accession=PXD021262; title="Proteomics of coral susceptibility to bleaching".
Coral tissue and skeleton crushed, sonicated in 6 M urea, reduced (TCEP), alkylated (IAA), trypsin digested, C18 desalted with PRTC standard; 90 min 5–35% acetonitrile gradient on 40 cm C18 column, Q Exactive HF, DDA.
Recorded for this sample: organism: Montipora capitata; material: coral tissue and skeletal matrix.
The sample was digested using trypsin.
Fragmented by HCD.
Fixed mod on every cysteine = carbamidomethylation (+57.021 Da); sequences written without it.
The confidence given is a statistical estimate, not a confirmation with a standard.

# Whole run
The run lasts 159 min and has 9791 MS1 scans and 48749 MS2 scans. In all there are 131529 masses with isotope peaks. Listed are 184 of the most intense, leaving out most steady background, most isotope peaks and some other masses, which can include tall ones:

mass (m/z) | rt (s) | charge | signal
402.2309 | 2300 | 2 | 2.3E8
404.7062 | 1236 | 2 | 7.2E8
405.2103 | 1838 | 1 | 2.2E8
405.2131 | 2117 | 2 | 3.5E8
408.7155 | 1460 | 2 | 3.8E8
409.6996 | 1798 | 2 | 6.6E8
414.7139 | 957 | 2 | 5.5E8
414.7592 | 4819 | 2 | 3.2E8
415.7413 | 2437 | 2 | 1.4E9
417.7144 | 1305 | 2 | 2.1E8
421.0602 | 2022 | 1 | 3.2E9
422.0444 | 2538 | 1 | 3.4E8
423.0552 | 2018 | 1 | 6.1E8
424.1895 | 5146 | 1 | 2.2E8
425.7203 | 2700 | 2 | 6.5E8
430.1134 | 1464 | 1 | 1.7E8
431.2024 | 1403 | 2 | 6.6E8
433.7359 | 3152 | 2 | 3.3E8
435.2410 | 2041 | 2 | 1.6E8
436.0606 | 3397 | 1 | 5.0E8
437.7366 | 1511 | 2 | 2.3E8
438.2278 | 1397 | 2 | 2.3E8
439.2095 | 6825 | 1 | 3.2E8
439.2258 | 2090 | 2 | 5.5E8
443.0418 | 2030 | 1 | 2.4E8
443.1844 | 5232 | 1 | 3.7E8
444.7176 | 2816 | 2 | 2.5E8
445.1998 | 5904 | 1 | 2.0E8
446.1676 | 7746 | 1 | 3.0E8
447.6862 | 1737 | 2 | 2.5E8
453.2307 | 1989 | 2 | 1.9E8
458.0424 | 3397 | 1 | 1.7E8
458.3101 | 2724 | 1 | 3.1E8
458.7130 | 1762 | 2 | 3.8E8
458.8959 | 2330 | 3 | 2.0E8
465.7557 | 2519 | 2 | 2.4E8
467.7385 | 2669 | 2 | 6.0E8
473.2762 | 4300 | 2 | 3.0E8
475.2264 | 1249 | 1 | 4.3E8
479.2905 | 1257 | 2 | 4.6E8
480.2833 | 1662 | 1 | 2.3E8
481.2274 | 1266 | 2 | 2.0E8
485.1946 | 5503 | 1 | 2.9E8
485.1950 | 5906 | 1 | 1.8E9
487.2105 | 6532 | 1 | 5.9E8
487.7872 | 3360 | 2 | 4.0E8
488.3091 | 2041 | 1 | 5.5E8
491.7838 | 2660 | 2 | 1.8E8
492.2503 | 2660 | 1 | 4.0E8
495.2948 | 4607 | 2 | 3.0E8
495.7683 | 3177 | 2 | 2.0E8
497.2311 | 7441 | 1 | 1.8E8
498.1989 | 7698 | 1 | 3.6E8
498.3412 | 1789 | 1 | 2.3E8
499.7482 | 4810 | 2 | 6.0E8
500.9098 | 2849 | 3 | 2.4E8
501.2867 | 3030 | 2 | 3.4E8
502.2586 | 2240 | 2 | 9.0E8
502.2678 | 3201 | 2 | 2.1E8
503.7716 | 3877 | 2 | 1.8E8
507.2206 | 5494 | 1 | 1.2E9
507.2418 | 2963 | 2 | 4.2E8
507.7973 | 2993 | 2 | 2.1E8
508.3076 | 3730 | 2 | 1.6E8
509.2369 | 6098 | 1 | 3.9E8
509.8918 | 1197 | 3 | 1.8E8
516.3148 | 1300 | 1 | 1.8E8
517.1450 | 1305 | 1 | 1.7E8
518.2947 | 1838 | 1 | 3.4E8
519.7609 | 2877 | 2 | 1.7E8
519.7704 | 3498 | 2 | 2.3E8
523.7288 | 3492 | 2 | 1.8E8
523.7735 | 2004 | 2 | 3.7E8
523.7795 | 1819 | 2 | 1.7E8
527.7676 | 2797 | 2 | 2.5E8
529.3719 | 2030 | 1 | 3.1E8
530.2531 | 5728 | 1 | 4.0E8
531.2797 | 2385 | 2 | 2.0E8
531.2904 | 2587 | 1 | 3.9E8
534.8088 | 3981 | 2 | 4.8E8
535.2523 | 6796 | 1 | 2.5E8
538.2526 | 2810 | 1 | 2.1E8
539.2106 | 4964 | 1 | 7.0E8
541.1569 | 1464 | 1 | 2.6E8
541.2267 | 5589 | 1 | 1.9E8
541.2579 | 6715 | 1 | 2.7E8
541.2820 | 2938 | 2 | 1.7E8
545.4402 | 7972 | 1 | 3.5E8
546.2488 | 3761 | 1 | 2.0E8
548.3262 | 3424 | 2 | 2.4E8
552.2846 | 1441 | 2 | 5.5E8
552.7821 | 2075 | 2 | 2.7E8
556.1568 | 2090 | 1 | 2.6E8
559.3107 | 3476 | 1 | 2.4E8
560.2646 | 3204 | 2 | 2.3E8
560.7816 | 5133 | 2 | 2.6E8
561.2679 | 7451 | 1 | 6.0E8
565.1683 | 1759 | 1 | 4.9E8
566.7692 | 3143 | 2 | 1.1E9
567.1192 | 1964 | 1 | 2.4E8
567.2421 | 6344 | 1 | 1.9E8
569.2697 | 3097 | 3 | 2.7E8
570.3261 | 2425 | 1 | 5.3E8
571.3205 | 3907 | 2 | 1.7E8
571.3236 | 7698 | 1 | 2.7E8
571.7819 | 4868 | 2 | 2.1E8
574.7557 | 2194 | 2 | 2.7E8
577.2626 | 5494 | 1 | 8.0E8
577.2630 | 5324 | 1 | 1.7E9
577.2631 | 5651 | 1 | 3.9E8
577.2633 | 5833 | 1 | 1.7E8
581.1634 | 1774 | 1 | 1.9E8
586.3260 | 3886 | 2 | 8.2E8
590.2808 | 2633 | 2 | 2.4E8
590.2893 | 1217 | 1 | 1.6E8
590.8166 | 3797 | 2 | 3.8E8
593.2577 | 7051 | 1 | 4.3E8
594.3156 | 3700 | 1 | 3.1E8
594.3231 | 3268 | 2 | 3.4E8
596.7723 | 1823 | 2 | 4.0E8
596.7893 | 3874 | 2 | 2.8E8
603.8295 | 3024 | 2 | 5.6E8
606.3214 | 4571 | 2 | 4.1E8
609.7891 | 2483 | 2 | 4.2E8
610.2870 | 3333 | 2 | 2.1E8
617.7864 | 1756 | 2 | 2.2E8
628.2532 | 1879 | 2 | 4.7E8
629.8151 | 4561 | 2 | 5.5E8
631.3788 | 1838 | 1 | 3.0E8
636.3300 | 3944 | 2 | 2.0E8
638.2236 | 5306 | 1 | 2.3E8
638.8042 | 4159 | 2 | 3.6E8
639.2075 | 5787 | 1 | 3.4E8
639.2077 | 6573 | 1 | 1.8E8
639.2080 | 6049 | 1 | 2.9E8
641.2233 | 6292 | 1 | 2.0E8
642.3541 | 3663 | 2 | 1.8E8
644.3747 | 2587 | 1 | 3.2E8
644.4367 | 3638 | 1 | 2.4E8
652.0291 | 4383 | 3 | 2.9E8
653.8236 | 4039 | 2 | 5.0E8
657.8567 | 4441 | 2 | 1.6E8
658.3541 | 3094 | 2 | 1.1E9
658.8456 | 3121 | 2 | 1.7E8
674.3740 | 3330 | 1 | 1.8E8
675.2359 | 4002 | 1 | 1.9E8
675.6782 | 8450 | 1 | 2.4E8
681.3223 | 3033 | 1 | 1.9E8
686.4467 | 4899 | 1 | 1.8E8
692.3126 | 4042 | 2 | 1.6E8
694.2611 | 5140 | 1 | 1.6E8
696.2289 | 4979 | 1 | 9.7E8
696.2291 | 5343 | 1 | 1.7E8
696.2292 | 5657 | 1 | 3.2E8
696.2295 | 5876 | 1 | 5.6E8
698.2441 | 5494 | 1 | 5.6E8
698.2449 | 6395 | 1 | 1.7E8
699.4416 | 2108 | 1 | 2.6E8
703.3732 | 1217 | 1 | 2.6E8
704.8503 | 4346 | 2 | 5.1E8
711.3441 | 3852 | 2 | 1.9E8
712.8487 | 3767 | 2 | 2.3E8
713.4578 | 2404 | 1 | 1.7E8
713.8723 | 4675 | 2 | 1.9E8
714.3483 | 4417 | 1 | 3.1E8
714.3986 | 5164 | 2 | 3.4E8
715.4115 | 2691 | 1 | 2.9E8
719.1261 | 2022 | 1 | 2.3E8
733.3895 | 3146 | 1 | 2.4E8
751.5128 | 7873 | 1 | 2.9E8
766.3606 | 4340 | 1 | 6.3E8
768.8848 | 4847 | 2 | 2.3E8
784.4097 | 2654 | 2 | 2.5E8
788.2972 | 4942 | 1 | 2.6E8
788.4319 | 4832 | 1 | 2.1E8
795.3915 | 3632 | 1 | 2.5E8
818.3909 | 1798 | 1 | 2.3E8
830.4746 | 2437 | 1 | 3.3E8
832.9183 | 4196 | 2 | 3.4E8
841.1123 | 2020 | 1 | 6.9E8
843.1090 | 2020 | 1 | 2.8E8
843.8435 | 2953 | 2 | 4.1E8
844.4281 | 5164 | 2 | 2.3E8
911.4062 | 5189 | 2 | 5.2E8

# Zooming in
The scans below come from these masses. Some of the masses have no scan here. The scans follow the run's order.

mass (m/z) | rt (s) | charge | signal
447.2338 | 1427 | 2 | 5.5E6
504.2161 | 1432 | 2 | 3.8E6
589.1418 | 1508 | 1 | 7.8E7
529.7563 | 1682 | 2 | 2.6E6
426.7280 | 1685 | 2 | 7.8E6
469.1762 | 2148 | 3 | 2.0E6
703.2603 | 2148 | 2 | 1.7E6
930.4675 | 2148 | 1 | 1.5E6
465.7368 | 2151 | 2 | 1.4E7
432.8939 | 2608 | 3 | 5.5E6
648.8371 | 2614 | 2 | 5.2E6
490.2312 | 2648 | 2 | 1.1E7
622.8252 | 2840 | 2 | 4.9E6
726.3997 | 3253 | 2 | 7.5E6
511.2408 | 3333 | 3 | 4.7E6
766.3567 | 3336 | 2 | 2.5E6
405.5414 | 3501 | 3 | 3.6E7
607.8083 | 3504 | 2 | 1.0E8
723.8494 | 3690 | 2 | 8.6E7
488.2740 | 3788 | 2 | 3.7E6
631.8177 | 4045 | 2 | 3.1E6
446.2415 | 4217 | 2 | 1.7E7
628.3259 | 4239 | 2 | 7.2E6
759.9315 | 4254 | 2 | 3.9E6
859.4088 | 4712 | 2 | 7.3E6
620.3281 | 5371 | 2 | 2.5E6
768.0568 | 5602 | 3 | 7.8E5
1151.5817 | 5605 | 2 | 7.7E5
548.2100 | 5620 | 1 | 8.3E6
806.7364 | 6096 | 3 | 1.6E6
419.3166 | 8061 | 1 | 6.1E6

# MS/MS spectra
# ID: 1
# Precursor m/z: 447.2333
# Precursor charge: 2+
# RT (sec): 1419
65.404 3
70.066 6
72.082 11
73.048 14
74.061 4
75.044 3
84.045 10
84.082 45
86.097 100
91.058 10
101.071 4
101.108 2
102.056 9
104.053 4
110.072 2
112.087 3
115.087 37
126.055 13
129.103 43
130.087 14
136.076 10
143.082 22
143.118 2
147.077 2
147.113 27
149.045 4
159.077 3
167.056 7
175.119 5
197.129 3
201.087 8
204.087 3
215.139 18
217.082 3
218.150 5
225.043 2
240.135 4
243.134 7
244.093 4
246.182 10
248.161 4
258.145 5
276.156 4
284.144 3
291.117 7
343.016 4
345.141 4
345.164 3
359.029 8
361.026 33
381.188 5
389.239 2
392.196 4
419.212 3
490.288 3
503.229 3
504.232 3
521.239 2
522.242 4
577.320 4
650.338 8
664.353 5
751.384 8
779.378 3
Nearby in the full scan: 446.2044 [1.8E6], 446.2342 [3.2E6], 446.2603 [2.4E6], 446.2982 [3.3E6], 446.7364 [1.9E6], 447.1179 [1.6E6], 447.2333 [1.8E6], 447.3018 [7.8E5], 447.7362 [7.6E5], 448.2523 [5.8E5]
Peak annotations:
y1 +K 147.11
y2 +E 276.16
y3 +L 389.24
y4 +T 490.29
y5 +S 577.32
y6 +S 664.35
y7 +S 751.38
b2 +AA 143.08
y1-H2O 129.10
y1-NH3 130.09
y2-H2O 258.15
a2 115.09
imm T 74.06
imm E-H2O 84.05
imm K-NH3 84.08
imm L/I 86.10
imm K 101.11
imm E 102.06
Potential peptides:
1) AASSSTLEK (confidence 99%)

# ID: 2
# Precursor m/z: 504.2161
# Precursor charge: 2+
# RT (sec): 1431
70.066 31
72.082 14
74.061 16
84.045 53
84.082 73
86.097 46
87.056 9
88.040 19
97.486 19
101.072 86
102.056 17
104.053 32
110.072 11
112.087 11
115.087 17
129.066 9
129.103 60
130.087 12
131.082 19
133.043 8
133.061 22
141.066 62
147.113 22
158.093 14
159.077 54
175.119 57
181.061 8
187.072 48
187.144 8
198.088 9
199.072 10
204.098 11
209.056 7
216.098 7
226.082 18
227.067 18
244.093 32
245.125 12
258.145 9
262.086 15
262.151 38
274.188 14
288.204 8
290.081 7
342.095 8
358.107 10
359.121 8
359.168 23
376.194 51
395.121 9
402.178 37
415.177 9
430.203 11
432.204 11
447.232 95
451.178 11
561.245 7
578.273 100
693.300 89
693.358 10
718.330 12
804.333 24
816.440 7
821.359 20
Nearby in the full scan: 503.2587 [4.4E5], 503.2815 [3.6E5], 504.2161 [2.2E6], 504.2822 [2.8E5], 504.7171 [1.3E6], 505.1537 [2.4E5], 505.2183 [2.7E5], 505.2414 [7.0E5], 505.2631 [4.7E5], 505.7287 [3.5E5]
Peak annotations:
y1 +R 175.12
y2 +S 262.15
y3 +N 376.19
y4 +A 447.23
y5 +M 578.27
y6 +D 693.30
y7 +Q 821.36
b2 +AD 187.07
y1-NH3 158.09
y2-NH3 245.13
y3-NH3 359.17
y4-NH3 430.20
y5-NH3 561.25
y7-NH3 804.33
y7-H2O++ 402.18
a2 159.08
internal DQ-CO 216.10
internal DQ 244.09
internal DQD 359.12
imm Q-NH3 84.05
imm N 87.06
imm D 88.04
imm Q 101.07
imm M 104.05
imm R-NH3 112.09
Potential peptides:
1) ADQDMANSR (confidence 99%)

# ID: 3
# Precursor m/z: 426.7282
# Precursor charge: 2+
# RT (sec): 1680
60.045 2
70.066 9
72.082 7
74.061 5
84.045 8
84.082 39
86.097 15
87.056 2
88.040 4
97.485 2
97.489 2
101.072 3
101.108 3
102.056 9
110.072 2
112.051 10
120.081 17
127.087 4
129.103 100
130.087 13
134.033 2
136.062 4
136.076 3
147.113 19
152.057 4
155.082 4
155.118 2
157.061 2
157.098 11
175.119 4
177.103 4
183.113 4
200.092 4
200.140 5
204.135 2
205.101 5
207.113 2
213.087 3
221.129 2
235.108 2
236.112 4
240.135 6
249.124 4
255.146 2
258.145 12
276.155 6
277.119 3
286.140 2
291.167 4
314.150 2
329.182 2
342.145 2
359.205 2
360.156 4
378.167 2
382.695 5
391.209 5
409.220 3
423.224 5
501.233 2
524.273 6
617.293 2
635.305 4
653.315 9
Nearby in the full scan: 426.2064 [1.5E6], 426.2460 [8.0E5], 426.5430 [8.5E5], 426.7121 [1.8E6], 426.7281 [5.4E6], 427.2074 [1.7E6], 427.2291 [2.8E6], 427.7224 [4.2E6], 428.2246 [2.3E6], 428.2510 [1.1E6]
Peak annotations:
y1 +K 147.11
y2 +E 276.16
y4 +FT 524.27
y5 +E 653.32
y6++ +K 391.21
b2 +AK 200.14
b3 +E 329.18
y1-H2O 129.10
y1-NH3 130.09
y2-H2O 258.15
y5-H2O 635.31
y6-NH3++ 382.70
b2-NH3 183.11
internal EFT-H2O 360.16
internal EFT 378.17
imm T 74.06
imm E-H2O 84.05
imm K-NH3 84.08
imm K 101.11
imm E 102.06
imm F 120.08
Potential peptides:
1) AKEFTEK (confidence 60%)
2) KAETFEK (confidence 15%)

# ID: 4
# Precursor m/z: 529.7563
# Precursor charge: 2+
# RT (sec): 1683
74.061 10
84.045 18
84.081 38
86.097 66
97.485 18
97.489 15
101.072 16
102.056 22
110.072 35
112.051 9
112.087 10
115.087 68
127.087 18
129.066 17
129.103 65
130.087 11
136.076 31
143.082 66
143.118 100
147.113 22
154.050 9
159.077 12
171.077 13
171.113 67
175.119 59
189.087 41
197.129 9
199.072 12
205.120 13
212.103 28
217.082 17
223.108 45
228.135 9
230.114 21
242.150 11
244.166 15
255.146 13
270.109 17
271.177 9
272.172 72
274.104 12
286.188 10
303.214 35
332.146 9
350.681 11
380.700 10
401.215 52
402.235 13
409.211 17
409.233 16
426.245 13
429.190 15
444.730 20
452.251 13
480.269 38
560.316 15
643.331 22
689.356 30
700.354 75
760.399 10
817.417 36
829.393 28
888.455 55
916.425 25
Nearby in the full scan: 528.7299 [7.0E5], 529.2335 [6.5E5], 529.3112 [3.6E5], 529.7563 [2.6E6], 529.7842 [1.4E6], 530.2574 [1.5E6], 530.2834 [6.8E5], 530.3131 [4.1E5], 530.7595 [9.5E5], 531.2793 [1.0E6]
Peak annotations:
y1 +R 175.12
y2 +P 272.17
y3 +H 409.23
y4 +A 480.27
y5 +Y 643.33
y6 +G 700.35
y6++ 350.68
y7 +E 829.39
y8 +S 916.43
b2 +AA 143.08
b3 +S 230.11
y2-NH3 255.15
b3-H2O 212.10
a2 115.09
internal SEG 274.10
internal GYAH 429.19
imm E-H2O 84.05
imm E 102.06
imm H 110.07
imm R-NH3 112.09
imm Y 136.08
Potential peptides:
1) AASEGYAHPR (confidence 99%)

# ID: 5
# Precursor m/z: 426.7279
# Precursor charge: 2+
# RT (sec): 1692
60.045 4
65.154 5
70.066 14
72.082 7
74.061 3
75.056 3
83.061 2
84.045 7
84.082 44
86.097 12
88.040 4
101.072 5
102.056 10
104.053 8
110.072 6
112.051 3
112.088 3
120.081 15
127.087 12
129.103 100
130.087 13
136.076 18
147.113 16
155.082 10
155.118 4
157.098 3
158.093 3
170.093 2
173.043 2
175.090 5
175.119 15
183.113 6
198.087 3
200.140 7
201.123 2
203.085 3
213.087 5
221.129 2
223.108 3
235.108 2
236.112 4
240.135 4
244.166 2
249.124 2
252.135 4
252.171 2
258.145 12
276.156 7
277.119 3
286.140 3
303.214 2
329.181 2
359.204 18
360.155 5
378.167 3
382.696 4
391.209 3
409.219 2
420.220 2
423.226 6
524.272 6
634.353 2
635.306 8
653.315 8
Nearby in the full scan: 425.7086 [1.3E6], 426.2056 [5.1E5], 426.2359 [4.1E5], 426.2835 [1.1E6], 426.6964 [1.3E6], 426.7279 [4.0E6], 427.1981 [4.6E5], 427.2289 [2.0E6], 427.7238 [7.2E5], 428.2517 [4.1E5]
Peak annotations:
y1 +K 147.11
y2 +E 276.16
y4 +FT 524.27
y5 +E 653.32
y6++ +K 391.21
b2 +AK 200.14
b3 +E 329.18
y1-H2O 129.10
y1-NH3 130.09
y2-H2O 258.15
y5-H2O 635.31
y6-NH3++ 382.70
b2-NH3 183.11
internal EFT-H2O 360.16
internal EFT 378.17
imm T 74.06
imm E-H2O 84.05
imm K-NH3 84.08
imm E 102.06
imm F 120.08
Potential peptides:
1) AKEFTEK (confidence 65%)
2) KAETFEK (confidence 15%)

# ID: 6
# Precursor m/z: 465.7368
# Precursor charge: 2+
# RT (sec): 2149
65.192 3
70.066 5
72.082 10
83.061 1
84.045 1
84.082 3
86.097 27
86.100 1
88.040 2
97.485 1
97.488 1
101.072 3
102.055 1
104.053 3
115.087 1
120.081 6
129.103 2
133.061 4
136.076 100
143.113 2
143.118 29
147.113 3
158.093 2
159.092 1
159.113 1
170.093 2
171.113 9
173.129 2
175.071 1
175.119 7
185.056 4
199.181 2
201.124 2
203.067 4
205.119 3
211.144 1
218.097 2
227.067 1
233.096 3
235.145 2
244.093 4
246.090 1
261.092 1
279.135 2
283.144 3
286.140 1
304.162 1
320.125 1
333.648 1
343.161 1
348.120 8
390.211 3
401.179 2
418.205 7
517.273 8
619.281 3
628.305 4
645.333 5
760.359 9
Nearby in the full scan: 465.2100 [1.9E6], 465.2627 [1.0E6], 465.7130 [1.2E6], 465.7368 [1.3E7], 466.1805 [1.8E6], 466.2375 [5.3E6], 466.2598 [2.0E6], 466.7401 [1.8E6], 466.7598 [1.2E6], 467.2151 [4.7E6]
Peak annotations:
y1 +R 175.12
y2 +E 304.16
y3 +N 418.21
y4 +V 517.27
y5 +Q 645.33
y6 +D 760.36
b2 +GL 171.11
b3 +D 286.14
y1-NH3 158.09
y3-NH3 401.18
y5-NH3 628.31
a2 143.12
internal DQV 343.16
imm V 72.08
imm E-H2O 84.05
imm L/I 86.10
imm D 88.04
imm Q 101.07
imm E 102.06
Potential peptides:
1) GLDQVNER (confidence 99%)

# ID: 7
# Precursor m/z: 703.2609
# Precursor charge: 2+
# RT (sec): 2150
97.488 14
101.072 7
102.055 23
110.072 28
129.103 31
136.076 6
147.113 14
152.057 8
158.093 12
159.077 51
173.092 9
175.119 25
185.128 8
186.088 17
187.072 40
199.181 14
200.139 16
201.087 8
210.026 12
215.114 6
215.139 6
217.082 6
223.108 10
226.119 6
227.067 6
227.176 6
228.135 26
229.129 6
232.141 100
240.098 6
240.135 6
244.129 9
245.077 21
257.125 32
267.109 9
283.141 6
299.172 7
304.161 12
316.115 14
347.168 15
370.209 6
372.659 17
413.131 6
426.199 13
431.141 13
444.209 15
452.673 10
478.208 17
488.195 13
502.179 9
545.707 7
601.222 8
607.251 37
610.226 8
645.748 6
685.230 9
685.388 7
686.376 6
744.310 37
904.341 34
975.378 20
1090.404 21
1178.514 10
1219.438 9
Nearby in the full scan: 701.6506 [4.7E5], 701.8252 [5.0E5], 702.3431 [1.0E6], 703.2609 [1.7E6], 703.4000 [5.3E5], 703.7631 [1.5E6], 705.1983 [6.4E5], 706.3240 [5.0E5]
Peak annotations:
y1 +R 175.12
y2 +G 232.14
y3 +D 347.17
y4 +M 478.21
y5 +E 607.25
y6 +H 744.31
y6++ 372.66
y7 +C 904.34
y7++ 452.67
y8 +A 975.38
y8++ 488.20
y9 +D 1090.40
y9++ 545.71
y10 +E 1219.44
y10++ 610.23
y11++ +A 645.75
b2 +DA 187.07
b3 +E 316.12
b4 +D 431.14
b5 +A 502.18
y1-NH3 158.09
y2-NH3 215.11
y10-H2O++ 601.22
b4-H2O 413.13
a2 159.08
internal AE-CO 173.09
internal AE 201.09
internal ED-CO 217.08
internal ED-H2O 227.07
internal ED 245.08
internal HE 267.11
imm E 102.06
imm H 110.07
Potential peptides:
1) DAEDACHEMDGR (confidence 99%)

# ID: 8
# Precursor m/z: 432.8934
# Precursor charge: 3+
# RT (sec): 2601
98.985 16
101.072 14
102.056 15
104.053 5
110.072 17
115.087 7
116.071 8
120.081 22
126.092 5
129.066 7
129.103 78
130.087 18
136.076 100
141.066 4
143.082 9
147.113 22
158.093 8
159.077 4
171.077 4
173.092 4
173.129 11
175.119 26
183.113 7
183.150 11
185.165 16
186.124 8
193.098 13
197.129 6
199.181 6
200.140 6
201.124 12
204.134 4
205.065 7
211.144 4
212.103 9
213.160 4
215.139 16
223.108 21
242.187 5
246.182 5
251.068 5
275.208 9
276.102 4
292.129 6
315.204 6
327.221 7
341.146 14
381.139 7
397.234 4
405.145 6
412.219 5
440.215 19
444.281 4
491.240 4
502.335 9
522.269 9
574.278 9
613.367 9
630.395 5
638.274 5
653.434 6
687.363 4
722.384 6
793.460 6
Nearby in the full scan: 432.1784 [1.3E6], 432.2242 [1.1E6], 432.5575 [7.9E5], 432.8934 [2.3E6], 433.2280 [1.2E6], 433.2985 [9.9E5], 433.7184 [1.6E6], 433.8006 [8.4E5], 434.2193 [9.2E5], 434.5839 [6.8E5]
Peak annotations:
y1 +K 147.11
y2 +K 275.21
y4 +NL 502.34
y5 +Q 630.40
y6 +Y 793.46
y6++ 397.23
b2 +M[Oxidation]G 205.07
b3 +A 276.10
b4 +E 405.15
y1-H2O 129.10
y1-NH3 130.09
y5-NH3 613.37
b2-CH4SO 141.07
b3-CH4SO 212.10
b4-CH4SO 341.15
b5-CH4SO 440.22
imm Q 101.07
imm E 102.06
imm M 104.05
imm Y 136.08
Potential peptides:
1) M[Oxidation]GAEVYQNLKK (confidence 99%)

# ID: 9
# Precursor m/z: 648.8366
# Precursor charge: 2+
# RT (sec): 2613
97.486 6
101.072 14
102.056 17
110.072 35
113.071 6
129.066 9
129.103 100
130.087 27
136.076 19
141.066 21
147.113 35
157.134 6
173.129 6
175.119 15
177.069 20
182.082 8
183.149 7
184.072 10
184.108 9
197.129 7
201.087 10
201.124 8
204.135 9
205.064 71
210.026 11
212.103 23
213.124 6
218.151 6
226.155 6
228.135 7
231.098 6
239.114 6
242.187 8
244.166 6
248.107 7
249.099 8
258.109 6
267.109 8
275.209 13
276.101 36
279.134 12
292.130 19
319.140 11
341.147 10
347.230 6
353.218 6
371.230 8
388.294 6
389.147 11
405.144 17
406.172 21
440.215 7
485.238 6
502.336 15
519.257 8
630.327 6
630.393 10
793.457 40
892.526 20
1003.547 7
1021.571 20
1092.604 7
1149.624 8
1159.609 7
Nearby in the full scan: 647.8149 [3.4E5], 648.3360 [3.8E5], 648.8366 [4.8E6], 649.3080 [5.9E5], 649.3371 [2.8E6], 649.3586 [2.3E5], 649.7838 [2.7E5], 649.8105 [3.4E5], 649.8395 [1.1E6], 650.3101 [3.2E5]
The same neutral mass as scan 8, at another charge and at about the same time. Shared peaks include scan 8's b2, b3, b4, y1, y2, y4, y5 and y6.
Peak annotations:
y1 +K 147.11
y2 +K 275.21
y3 +L 388.29
y4 +N 502.34
y5 +Q 630.39
y6 +Y 793.46
y7 +V 892.53
y8 +E 1021.57
y9 +A 1092.60
y10 +G 1149.62
b2 +M[Oxidation]G 205.06
b3 +A 276.10
b4 +E 405.14
y1-H2O 129.10
y1-NH3 130.09
b2-CH4SO 141.07
b3-CH4SO 212.10
b4-CH4SO 341.15
b5-CH4SO 440.22
a2 177.07
a3 248.11
internal GA 129.07
internal AE 201.09
internal NL 228.14
internal LK 242.19
internal GAE 258.11
internal YQ 292.13
internal YQN 406.17
internal YQNL 519.26
imm Q 101.07
imm E 102.06
imm Y 136.08
Potential peptides:
1) M[Oxidation]GAEVYQNLKK (confidence 99%)

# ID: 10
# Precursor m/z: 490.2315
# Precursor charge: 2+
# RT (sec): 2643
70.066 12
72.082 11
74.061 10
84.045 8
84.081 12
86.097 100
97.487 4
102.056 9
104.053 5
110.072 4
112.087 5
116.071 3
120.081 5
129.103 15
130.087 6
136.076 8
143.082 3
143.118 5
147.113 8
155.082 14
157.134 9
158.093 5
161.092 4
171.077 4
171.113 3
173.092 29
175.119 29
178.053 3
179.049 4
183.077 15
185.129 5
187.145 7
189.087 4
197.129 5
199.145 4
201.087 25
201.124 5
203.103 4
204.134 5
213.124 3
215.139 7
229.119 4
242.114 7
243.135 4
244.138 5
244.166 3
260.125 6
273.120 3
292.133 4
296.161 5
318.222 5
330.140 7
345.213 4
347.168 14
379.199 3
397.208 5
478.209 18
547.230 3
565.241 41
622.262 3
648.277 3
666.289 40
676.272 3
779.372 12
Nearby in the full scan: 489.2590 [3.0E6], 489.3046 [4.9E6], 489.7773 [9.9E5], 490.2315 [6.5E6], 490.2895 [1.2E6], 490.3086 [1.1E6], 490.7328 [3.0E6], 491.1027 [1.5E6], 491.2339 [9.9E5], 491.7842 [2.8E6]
Peak annotations:
y1 +R 175.12
y3 +GD 347.17
y4 +M 478.21
y5 +S 565.24
y6 +T 666.29
y7 +L 779.37
b2 +EA 201.09
y1-NH3 158.09
y2-NH3 273.12
y3-NH3 330.14
y5-H2O 547.23
y6-H2O 648.28
b2-H2O 183.08
b3-H2O 296.16
b4-H2O 397.21
a1 102.06
a2 173.09
internal AL-CO 157.13
internal TS-CO 161.09
internal TS-H2O 171.08
internal AL 185.13
internal LT-CO 187.15
internal TS 189.09
internal LT-H2O 197.13
internal LT 215.14
imm T 74.06
imm E-H2O 84.05
imm L/I 86.10
imm M 104.05
imm R-NH3 112.09
Potential peptides:
1) EALTSMGDR (confidence 99%)

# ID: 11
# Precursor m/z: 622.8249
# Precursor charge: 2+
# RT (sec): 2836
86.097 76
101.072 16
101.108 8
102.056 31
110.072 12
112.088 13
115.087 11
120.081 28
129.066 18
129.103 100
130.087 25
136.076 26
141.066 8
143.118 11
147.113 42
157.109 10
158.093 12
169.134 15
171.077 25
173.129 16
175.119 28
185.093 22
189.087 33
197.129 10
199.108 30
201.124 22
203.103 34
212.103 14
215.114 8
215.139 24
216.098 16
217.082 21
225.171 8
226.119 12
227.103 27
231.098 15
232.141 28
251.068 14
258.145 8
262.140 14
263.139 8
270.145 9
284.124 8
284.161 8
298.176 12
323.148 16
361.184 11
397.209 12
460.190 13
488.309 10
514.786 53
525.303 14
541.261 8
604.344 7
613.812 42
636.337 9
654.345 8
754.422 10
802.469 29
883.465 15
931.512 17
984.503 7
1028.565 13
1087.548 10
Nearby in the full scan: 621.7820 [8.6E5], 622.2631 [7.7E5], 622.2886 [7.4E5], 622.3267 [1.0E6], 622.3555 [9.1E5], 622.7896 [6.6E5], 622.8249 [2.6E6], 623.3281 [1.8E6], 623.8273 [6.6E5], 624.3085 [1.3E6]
Peak annotations:
y1 +R 175.12
y2 +G 232.14
y3 +E 361.18
y10 1087.55
b7 754.42
b8 +E 883.47
y1-H2O 157.11
y1-NH3 158.09
y2-NH3 215.11
precursor-NH3++ 613.81
imm L/I 86.10
imm E 102.06
imm R-NH3 112.09
Potential peptides:
1) RLNALGEEEGR via the M+1 peak (confidence 80%)

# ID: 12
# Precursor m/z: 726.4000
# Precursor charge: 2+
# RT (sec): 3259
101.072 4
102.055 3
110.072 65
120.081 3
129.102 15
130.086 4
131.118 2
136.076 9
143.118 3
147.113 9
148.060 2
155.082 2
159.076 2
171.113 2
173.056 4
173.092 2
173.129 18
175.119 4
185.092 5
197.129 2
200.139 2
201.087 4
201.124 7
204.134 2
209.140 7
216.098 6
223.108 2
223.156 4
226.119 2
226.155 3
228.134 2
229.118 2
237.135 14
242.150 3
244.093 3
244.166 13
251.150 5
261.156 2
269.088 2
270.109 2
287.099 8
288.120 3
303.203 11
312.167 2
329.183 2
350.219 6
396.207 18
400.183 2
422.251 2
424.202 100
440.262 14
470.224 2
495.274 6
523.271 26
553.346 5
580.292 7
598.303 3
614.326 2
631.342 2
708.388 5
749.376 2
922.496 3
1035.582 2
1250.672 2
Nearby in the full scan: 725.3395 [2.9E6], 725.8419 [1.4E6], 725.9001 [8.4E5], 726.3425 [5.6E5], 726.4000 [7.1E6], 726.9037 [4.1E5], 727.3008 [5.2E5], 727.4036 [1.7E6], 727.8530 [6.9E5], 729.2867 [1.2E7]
Peak annotations:
y1 +K 147.11
y2 +N 261.16
y5 +EQL 631.34
y7 +YK 922.50
y8 +L 1035.58
y10 +SQ 1250.67
b2 +TV 201.12
y1-H2O 129.10
y1-NH3 130.09
a2 173.13
imm Q 101.07
imm E 102.06
imm Y 136.08
Potential peptides:
1) TVSQLYKEQLNK via the M+1 peak (confidence 70%)

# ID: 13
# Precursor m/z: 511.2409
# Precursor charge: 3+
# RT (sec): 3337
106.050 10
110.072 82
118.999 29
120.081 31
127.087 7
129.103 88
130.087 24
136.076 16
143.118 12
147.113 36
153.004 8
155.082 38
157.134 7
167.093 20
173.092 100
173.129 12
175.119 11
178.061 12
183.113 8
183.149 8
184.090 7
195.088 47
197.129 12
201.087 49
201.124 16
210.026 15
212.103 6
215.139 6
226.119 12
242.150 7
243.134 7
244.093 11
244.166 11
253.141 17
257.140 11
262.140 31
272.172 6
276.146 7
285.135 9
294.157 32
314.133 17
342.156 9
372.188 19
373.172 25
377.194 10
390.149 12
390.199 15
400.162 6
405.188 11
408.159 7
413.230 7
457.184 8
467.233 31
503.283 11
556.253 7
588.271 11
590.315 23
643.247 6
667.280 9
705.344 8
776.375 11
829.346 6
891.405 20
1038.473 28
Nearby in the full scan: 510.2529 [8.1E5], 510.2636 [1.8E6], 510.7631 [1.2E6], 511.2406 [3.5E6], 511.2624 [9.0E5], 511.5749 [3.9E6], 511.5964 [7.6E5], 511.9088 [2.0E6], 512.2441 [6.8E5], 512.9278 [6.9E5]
Peak annotations:
y1 +K 147.11
y2 +D 262.14
y3 +Q 390.20
y4 +L 503.28
y5 +S 590.32
y6 +D 705.34
y7 +A 776.38
y8 +D 891.41
y9 +F 1038.47
y10++ +H 588.27
b2 +AE 201.09
y1-H2O 129.10
y1-NH3 130.09
y3-H2O 372.19
y3-NH3 373.17
a2 173.09
internal GH-CO 167.09
internal SL-CO 173.13
internal SL-H2O 183.11
internal GH 195.09
internal SL 201.12
internal LQ 242.15
internal QD 244.09
internal HF-CO 257.14
internal HF 285.14
internal VGH 294.16
internal GHF 342.16
internal HFD 400.16
internal GHFD 457.18
imm H 110.07
imm F 120.08
Potential peptides:
1) AEVGHFDADSLQDK (confidence 99%)

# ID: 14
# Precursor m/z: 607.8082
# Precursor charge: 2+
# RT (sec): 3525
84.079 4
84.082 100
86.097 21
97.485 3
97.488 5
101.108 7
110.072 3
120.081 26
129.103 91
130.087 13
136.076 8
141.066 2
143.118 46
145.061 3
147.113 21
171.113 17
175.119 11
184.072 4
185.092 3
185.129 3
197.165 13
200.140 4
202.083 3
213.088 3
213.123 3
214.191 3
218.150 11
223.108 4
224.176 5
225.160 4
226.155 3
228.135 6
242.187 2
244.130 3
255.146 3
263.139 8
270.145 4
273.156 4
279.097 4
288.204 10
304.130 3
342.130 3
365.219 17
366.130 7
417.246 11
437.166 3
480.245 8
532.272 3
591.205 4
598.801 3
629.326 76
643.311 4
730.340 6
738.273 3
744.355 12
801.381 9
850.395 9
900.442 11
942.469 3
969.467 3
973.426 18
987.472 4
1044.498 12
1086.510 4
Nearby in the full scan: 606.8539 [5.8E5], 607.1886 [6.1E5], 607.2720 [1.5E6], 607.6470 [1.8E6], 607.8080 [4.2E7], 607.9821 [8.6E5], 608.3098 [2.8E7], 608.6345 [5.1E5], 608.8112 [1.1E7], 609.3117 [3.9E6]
Peak annotations:
y1 +K 147.11
y2 +A 218.15
y3 +F 365.22
y4 +N[Deamidated] 480.25
y5 +Y 643.31
y6 +S 730.34
y7 +A 801.38
y9 +GD 973.43
y10 +L 1086.51
b2 +KL 242.19
b8 850.40
y1-H2O 129.10
y1-NH3 130.09
y2-H2O 200.14
b2-H2O 224.18
b2-NH3 225.16
a1 101.11
a2 214.19
precursor-H2O++ 598.80
internal SYN[Deamidated] 366.13
internal DASY 437.17
imm K-NH3 84.08
imm L/I 86.10
imm F 120.08
imm Y 136.08
Potential peptides:
1) KLGDASYN[Deamidated]FAK (confidence 99%)

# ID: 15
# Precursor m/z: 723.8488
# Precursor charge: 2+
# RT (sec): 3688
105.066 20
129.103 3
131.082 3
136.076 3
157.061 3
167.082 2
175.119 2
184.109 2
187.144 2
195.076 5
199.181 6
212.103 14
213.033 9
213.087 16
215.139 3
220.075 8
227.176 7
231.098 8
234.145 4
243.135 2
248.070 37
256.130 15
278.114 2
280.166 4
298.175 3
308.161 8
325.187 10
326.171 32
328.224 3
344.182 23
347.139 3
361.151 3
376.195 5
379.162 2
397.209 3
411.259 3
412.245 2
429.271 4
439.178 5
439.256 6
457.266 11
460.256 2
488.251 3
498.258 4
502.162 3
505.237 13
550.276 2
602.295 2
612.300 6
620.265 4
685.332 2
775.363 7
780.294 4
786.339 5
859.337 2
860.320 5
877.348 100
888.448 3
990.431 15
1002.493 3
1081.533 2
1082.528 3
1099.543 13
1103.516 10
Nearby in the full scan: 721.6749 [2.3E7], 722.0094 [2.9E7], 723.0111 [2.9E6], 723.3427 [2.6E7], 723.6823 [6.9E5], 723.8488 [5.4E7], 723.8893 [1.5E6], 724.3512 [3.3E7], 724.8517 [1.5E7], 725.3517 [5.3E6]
Peak annotations:
y1 +R 175.12
y3 +NS 376.20
y4 +E 505.24
y5 +D 620.27
y6 +C 780.29
y7 +P 877.35
y7++ 439.18
y8 +I 990.43
y9 +L 1103.52
b2 +ET 231.10
b3 +I 344.18
b4 +L 457.27
y7-H2O 859.34
y7-NH3 860.32
b2-H2O 213.09
b3-H2O 326.17
b4-H2O 439.26
a4 429.27
internal TI-CO 187.14
internal IL-CO 199.18
internal TI 215.14
internal IL 227.18
internal TIL 328.22
internal PCDE 502.16
Potential peptides:
1) ETILIPCDENSR (confidence 99%)

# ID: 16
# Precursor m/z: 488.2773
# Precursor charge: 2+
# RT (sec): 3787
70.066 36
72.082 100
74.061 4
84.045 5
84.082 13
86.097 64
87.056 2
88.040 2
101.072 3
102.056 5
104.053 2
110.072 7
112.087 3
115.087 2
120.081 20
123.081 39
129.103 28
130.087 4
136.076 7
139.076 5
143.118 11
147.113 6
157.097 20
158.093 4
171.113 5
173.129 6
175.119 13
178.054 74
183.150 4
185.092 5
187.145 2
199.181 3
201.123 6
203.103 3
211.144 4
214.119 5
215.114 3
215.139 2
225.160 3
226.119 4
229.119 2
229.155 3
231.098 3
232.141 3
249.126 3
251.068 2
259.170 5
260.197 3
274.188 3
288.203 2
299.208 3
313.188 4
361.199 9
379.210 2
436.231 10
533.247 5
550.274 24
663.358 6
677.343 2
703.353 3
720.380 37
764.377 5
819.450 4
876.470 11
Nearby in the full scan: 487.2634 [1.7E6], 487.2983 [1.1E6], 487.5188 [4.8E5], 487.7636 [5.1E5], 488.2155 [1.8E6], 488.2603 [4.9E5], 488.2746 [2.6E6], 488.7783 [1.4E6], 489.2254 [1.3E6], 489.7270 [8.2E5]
Peak annotations:
y1 +R 175.12
y2 +G 232.14
y3 +F 379.21
y4 +G 436.23
y5 +N 550.27
y6 +I 663.36
y7 +G 720.38
y8 +V 819.45
y9 +G 876.47
b2 +VG 157.10
b4 +VG 313.19
y1-NH3 158.09
y2-NH3 215.11
y3-H2O 361.20
y5-NH3 533.25
y7-NH3 703.35
a2 129.10
internal GI-CO 143.12
internal GI 171.11
internal GVG 214.12
imm V 72.08
imm L/I 86.10
imm N 87.06
imm R-NH3 112.09
imm F 120.08
Potential peptides:
1) VGVGINGFGR (confidence 90%)

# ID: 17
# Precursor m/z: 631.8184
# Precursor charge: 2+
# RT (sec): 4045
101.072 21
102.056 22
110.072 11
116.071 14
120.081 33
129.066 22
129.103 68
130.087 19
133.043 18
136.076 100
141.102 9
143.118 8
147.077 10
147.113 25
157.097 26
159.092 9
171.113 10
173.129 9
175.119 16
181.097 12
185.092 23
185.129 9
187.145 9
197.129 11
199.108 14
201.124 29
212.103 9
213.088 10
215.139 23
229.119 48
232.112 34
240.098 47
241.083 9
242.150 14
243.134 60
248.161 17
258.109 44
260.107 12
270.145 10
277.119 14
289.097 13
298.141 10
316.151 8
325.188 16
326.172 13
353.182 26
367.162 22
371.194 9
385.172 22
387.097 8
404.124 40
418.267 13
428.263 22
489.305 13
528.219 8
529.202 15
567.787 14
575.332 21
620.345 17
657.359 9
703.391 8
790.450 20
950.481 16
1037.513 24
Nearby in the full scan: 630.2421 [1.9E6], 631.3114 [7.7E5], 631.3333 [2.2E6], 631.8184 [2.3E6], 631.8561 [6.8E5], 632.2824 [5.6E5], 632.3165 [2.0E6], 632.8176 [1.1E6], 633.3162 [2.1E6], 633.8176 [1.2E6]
Peak annotations:
y1 +K 147.11
y2 +T 248.16
y4 +GL 418.27
y5 +A 489.31
y6 +M 620.35
y8 +GL 790.45
y9 +C 950.48
y10 +S 1037.51
y11++ +P 567.79
b2 +GA 129.07
y1-H2O 129.10
y1-NH3 130.09
a2 101.07
imm C(cam) 133.04
Potential peptides:
1) GAPSCGLMAGLTK (confidence 99%)

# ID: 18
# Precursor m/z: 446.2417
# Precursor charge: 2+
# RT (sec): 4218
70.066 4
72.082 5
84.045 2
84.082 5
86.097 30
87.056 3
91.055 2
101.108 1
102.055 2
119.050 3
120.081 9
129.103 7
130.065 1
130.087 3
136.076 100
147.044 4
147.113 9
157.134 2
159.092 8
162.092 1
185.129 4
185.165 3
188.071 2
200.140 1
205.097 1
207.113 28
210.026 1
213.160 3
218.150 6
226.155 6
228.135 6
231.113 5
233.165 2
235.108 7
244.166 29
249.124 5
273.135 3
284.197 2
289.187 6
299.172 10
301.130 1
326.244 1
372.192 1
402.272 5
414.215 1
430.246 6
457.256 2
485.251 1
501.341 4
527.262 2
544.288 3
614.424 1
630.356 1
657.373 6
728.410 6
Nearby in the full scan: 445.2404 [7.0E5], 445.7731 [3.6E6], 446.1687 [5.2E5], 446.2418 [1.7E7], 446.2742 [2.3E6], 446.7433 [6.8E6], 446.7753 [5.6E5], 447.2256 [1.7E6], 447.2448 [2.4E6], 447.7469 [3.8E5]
Peak annotations:
y1 +K 147.11
y2 +P 244.17
y4 +HY 544.29
y5 +I 657.37
y6 +A 728.41
b2 +YA 235.11
b4 +IH 485.25
y1-H2O 129.10
y1-NH3 130.09
y2-H2O 226.16
y4-NH3 527.26
a2 207.11
a4 457.26
internal AI-CO 157.13
internal AI 185.13
internal HY-CO 273.14
internal HY 301.13
internal IHY 414.22
imm P 70.07
imm K-NH3 84.08
imm L/I 86.10
imm K 101.11
imm Y 136.08
Potential peptides:
1) YAIHYPK (confidence 99%)

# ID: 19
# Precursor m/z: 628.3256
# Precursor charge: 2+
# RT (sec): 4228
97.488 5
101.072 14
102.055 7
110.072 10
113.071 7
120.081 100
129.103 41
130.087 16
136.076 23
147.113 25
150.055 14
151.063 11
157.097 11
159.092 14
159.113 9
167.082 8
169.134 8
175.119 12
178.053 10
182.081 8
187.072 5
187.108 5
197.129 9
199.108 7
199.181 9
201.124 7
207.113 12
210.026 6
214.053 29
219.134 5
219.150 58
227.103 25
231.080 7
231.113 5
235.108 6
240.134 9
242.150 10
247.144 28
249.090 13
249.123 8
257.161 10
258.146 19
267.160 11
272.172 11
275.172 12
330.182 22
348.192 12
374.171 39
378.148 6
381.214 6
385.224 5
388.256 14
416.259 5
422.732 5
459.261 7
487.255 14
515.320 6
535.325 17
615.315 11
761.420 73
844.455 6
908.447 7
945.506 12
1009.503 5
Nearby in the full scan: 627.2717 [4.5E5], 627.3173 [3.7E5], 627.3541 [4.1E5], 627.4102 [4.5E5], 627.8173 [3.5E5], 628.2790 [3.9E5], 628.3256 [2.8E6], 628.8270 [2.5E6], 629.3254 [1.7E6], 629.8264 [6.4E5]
Peak annotations:
y1 +K 147.11
y2 +Q 275.17
y3 +L 388.26
y4 +F 535.33
y6 +PE 761.42
y6++ 381.21
y7 +M[Oxidation] 908.45
y8 +T 1009.50
b2 +VF 247.14
b3 +T 348.19
y1-H2O 129.10
y1-NH3 130.09
y2-H2O 257.16
y2-NH3 258.15
y7-CH4SO 844.46
y8-CH4SO 945.51
b3-H2O 330.18
a2 219.15
internal PE-CO 199.11
internal PE 227.10
internal TM[Oxidation]-H2O 231.08
internal FT-H2O 231.11
internal LQ 242.15
internal TM[Oxidation] 249.09
internal FT 249.12
internal PEF 374.17
internal PEFL 487.26
internal PEFLQ 615.32
imm Q 101.07
imm E 102.06
imm F 120.08
Potential peptides:
1) VFTM[Oxidation]PEFLQK (confidence 99%)

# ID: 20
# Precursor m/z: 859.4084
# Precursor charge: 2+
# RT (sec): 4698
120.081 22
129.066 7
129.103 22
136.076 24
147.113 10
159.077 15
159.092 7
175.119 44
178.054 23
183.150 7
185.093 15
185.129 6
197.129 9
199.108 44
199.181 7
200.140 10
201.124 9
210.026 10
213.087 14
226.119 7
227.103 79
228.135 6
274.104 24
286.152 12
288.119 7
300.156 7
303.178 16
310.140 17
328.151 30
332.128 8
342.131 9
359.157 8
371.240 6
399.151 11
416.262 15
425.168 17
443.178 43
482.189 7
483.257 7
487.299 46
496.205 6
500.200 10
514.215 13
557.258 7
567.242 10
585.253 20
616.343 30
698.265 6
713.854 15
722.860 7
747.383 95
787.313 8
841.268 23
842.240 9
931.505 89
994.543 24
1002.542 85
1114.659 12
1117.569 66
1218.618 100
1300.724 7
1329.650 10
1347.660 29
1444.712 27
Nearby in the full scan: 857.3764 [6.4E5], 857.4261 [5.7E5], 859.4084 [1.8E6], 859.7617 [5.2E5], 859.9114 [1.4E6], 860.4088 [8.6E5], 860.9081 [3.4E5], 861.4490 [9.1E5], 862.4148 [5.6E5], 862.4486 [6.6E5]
Peak annotations: no ion series assigned
Potential peptides: unassigned

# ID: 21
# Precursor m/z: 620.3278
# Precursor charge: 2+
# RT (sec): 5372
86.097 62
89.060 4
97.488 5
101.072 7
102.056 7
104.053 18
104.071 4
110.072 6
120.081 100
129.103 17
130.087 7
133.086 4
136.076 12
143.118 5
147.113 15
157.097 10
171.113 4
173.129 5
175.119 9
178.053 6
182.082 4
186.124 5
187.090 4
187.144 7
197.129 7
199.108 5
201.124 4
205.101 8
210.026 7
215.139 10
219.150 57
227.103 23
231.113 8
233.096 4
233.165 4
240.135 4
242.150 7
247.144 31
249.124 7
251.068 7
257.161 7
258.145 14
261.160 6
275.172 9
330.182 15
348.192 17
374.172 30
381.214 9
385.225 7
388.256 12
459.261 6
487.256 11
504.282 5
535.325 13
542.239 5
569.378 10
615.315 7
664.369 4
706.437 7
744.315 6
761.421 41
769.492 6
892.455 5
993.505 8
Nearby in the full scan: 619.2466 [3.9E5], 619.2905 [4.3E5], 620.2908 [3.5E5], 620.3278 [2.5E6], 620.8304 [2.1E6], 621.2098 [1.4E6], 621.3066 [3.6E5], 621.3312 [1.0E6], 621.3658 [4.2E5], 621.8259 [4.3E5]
Relative to scan 19, the neutral mass is about 16.00 Da lighter. Recurring here: scan 19's b2, b3, y1, y2, y3, y4, y6 and y6++. Shifted by that mass: that scan's y7 to 892.46, y8 to 993.51.
Peak annotations:
y1 +K 147.11
y2 +Q 275.17
y3 +L 388.26
y4 +F 535.33
y5 +E 664.37
y6 +P 761.42
y6++ 381.21
y7 +M 892.46
y8 +T 993.51
b2 +VF 247.14
b3 +T 348.19
y1-H2O 129.10
y1-NH3 130.09
y2-H2O 257.16
y2-NH3 258.15
b3-H2O 330.18
a2 219.15
internal PE-CO 199.11
internal TM-CO 205.10
internal PE 227.10
internal FT-H2O 231.11
internal TM 233.10
internal FL-CO 233.17
internal LQ 242.15
internal FT 249.12
internal FL 261.16
internal PEF 374.17
internal PEFL 487.26
internal PEFLQ 615.32
imm L/I 86.10
imm Q 101.07
imm E 102.06
imm M 104.05
imm F 120.08
Potential peptides:
1) VFTMPEFLQK (confidence 99%)

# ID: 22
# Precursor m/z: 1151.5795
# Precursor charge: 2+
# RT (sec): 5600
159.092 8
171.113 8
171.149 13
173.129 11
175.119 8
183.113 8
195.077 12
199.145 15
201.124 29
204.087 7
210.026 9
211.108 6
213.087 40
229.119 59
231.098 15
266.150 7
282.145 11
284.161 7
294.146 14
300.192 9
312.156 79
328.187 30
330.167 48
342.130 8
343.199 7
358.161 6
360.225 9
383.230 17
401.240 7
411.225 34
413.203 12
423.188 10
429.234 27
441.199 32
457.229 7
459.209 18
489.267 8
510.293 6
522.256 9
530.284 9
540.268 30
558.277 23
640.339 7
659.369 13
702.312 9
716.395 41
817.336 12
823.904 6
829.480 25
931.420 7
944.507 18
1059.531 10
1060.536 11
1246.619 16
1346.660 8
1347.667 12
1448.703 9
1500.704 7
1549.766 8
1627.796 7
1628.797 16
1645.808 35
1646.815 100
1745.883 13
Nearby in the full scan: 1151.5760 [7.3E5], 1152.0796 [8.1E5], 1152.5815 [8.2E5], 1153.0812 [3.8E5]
Peak annotations:
y3 +NVK 360.23
y4 +E 489.27
y6 +GL 659.37
y7 +G 716.40
y8 +I 829.48
y9 +D 944.51
y10 +D 1059.53
y12 +TW 1346.66
y15 +PTT 1645.81
b2 +ET 231.10
b3 +V 330.17
b4 +V 429.23
b5 +E 558.28
y3-NH3 343.20
y15-H2O 1627.80
b2-H2O 213.09
b3-H2O 312.16
b4-H2O 411.23
b5-H2O 540.27
a4 401.24
a5 530.28
internal IG 171.11
internal VV-CO 171.15
internal TV-CO 173.13
internal TV-H2O 183.11
internal VV 199.15
internal TV 201.12
internal VE-H2O 211.11
internal VE 229.12
internal TVV 300.19
internal VVE 328.19
internal PTTTWD 702.31
imm W 159.09
y10 iso1 1060.54
y12 iso1 1347.67
Potential peptides:
1) ETVVEVPTTTWDDIGGLENVK (confidence 99%)

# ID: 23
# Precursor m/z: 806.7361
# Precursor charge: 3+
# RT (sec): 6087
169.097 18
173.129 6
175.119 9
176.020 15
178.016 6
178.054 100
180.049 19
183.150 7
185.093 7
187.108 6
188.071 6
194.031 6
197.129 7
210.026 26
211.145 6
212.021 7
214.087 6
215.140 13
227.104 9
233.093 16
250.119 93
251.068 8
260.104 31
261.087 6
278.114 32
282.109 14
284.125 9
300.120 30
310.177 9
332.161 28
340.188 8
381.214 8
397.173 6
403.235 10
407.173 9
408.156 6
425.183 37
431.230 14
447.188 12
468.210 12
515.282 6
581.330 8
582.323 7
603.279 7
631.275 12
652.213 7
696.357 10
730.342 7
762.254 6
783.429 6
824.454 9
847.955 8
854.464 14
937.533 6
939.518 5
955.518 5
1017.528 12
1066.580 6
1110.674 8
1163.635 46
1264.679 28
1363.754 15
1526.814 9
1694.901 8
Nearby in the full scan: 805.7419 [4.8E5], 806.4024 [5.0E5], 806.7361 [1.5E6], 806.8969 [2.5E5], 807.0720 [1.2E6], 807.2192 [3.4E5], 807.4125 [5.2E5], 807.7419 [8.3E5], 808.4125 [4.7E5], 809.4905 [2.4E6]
Peak annotations:
y2 +YK 310.18
y3 +A 381.21
y5 +SL 581.33
y6 +D 696.36
y7 +K 824.45
y8 +I 937.53
y9 +E 1066.58
y10 +P 1163.64
y10++ 582.32
y11 +T 1264.68
y12 +V 1363.75
y13 +Y 1526.81
y15 +PA 1694.90
y15++ 847.96
b2 +NY 278.11
b3 +F 425.18
b2-H2O 260.10
b2-NH3 261.09
b3-H2O 407.17
b3-NH3 408.16
a2 250.12
internal PA 169.10
internal PS 185.09
internal PE 227.10
internal PSD-H2O 282.11
internal DPA 284.13
internal PSD 300.12
internal FPS 332.16
internal PEI 340.19
internal PSDP 397.17
internal PAYV 431.23
internal FPSD 447.19
internal PSDPA 468.21
internal PSDPAY 631.28
Potential peptides:
1) NYFPSDPAYVTPEIKDSLAYK (confidence 99%)

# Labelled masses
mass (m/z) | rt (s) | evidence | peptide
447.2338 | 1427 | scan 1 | AASSSTLEK
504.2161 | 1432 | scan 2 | ADQDMANSR
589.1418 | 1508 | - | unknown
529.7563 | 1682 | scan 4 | AASEGYAHPR
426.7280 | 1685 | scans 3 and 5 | AKEFTEK (uncertain)
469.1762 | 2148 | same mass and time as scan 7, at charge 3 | DAEDACHEMDGR
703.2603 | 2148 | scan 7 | DAEDACHEMDGR
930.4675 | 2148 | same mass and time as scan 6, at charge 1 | GLDQVNER
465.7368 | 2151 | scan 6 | GLDQVNER
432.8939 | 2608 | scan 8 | M[Oxidation]GAEVYQNLKK
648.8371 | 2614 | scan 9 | M[Oxidation]GAEVYQNLKK
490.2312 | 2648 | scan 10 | EALTSMGDR
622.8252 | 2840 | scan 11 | RLNALGEEEGR via the M+1 peak (uncertain)
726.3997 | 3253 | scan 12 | TVSQLYKEQLNK via the M+1 peak (uncertain)
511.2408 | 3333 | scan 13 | AEVGHFDADSLQDK
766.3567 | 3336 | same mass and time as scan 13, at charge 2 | AEVGHFDADSLQDK
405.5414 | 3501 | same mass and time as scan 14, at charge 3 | KLGDASYN[Deamidated]FAK
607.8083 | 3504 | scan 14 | KLGDASYN[Deamidated]FAK
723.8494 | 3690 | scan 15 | ETILIPCDENSR
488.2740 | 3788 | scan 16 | VGVGINGFGR
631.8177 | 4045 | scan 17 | GAPSCGLMAGLTK
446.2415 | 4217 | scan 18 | YAIHYPK
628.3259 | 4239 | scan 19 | VFTM[Oxidation]PEFLQK
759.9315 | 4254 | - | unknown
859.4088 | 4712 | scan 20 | unknown
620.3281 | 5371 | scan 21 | VFTMPEFLQK
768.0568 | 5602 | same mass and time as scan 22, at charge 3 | ETVVEVPTTTWDDIGGLENVK
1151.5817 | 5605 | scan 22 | ETVVEVPTTTWDDIGGLENVK
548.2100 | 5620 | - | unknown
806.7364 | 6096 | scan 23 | NYFPSDPAYVTPEIKDSLAYK
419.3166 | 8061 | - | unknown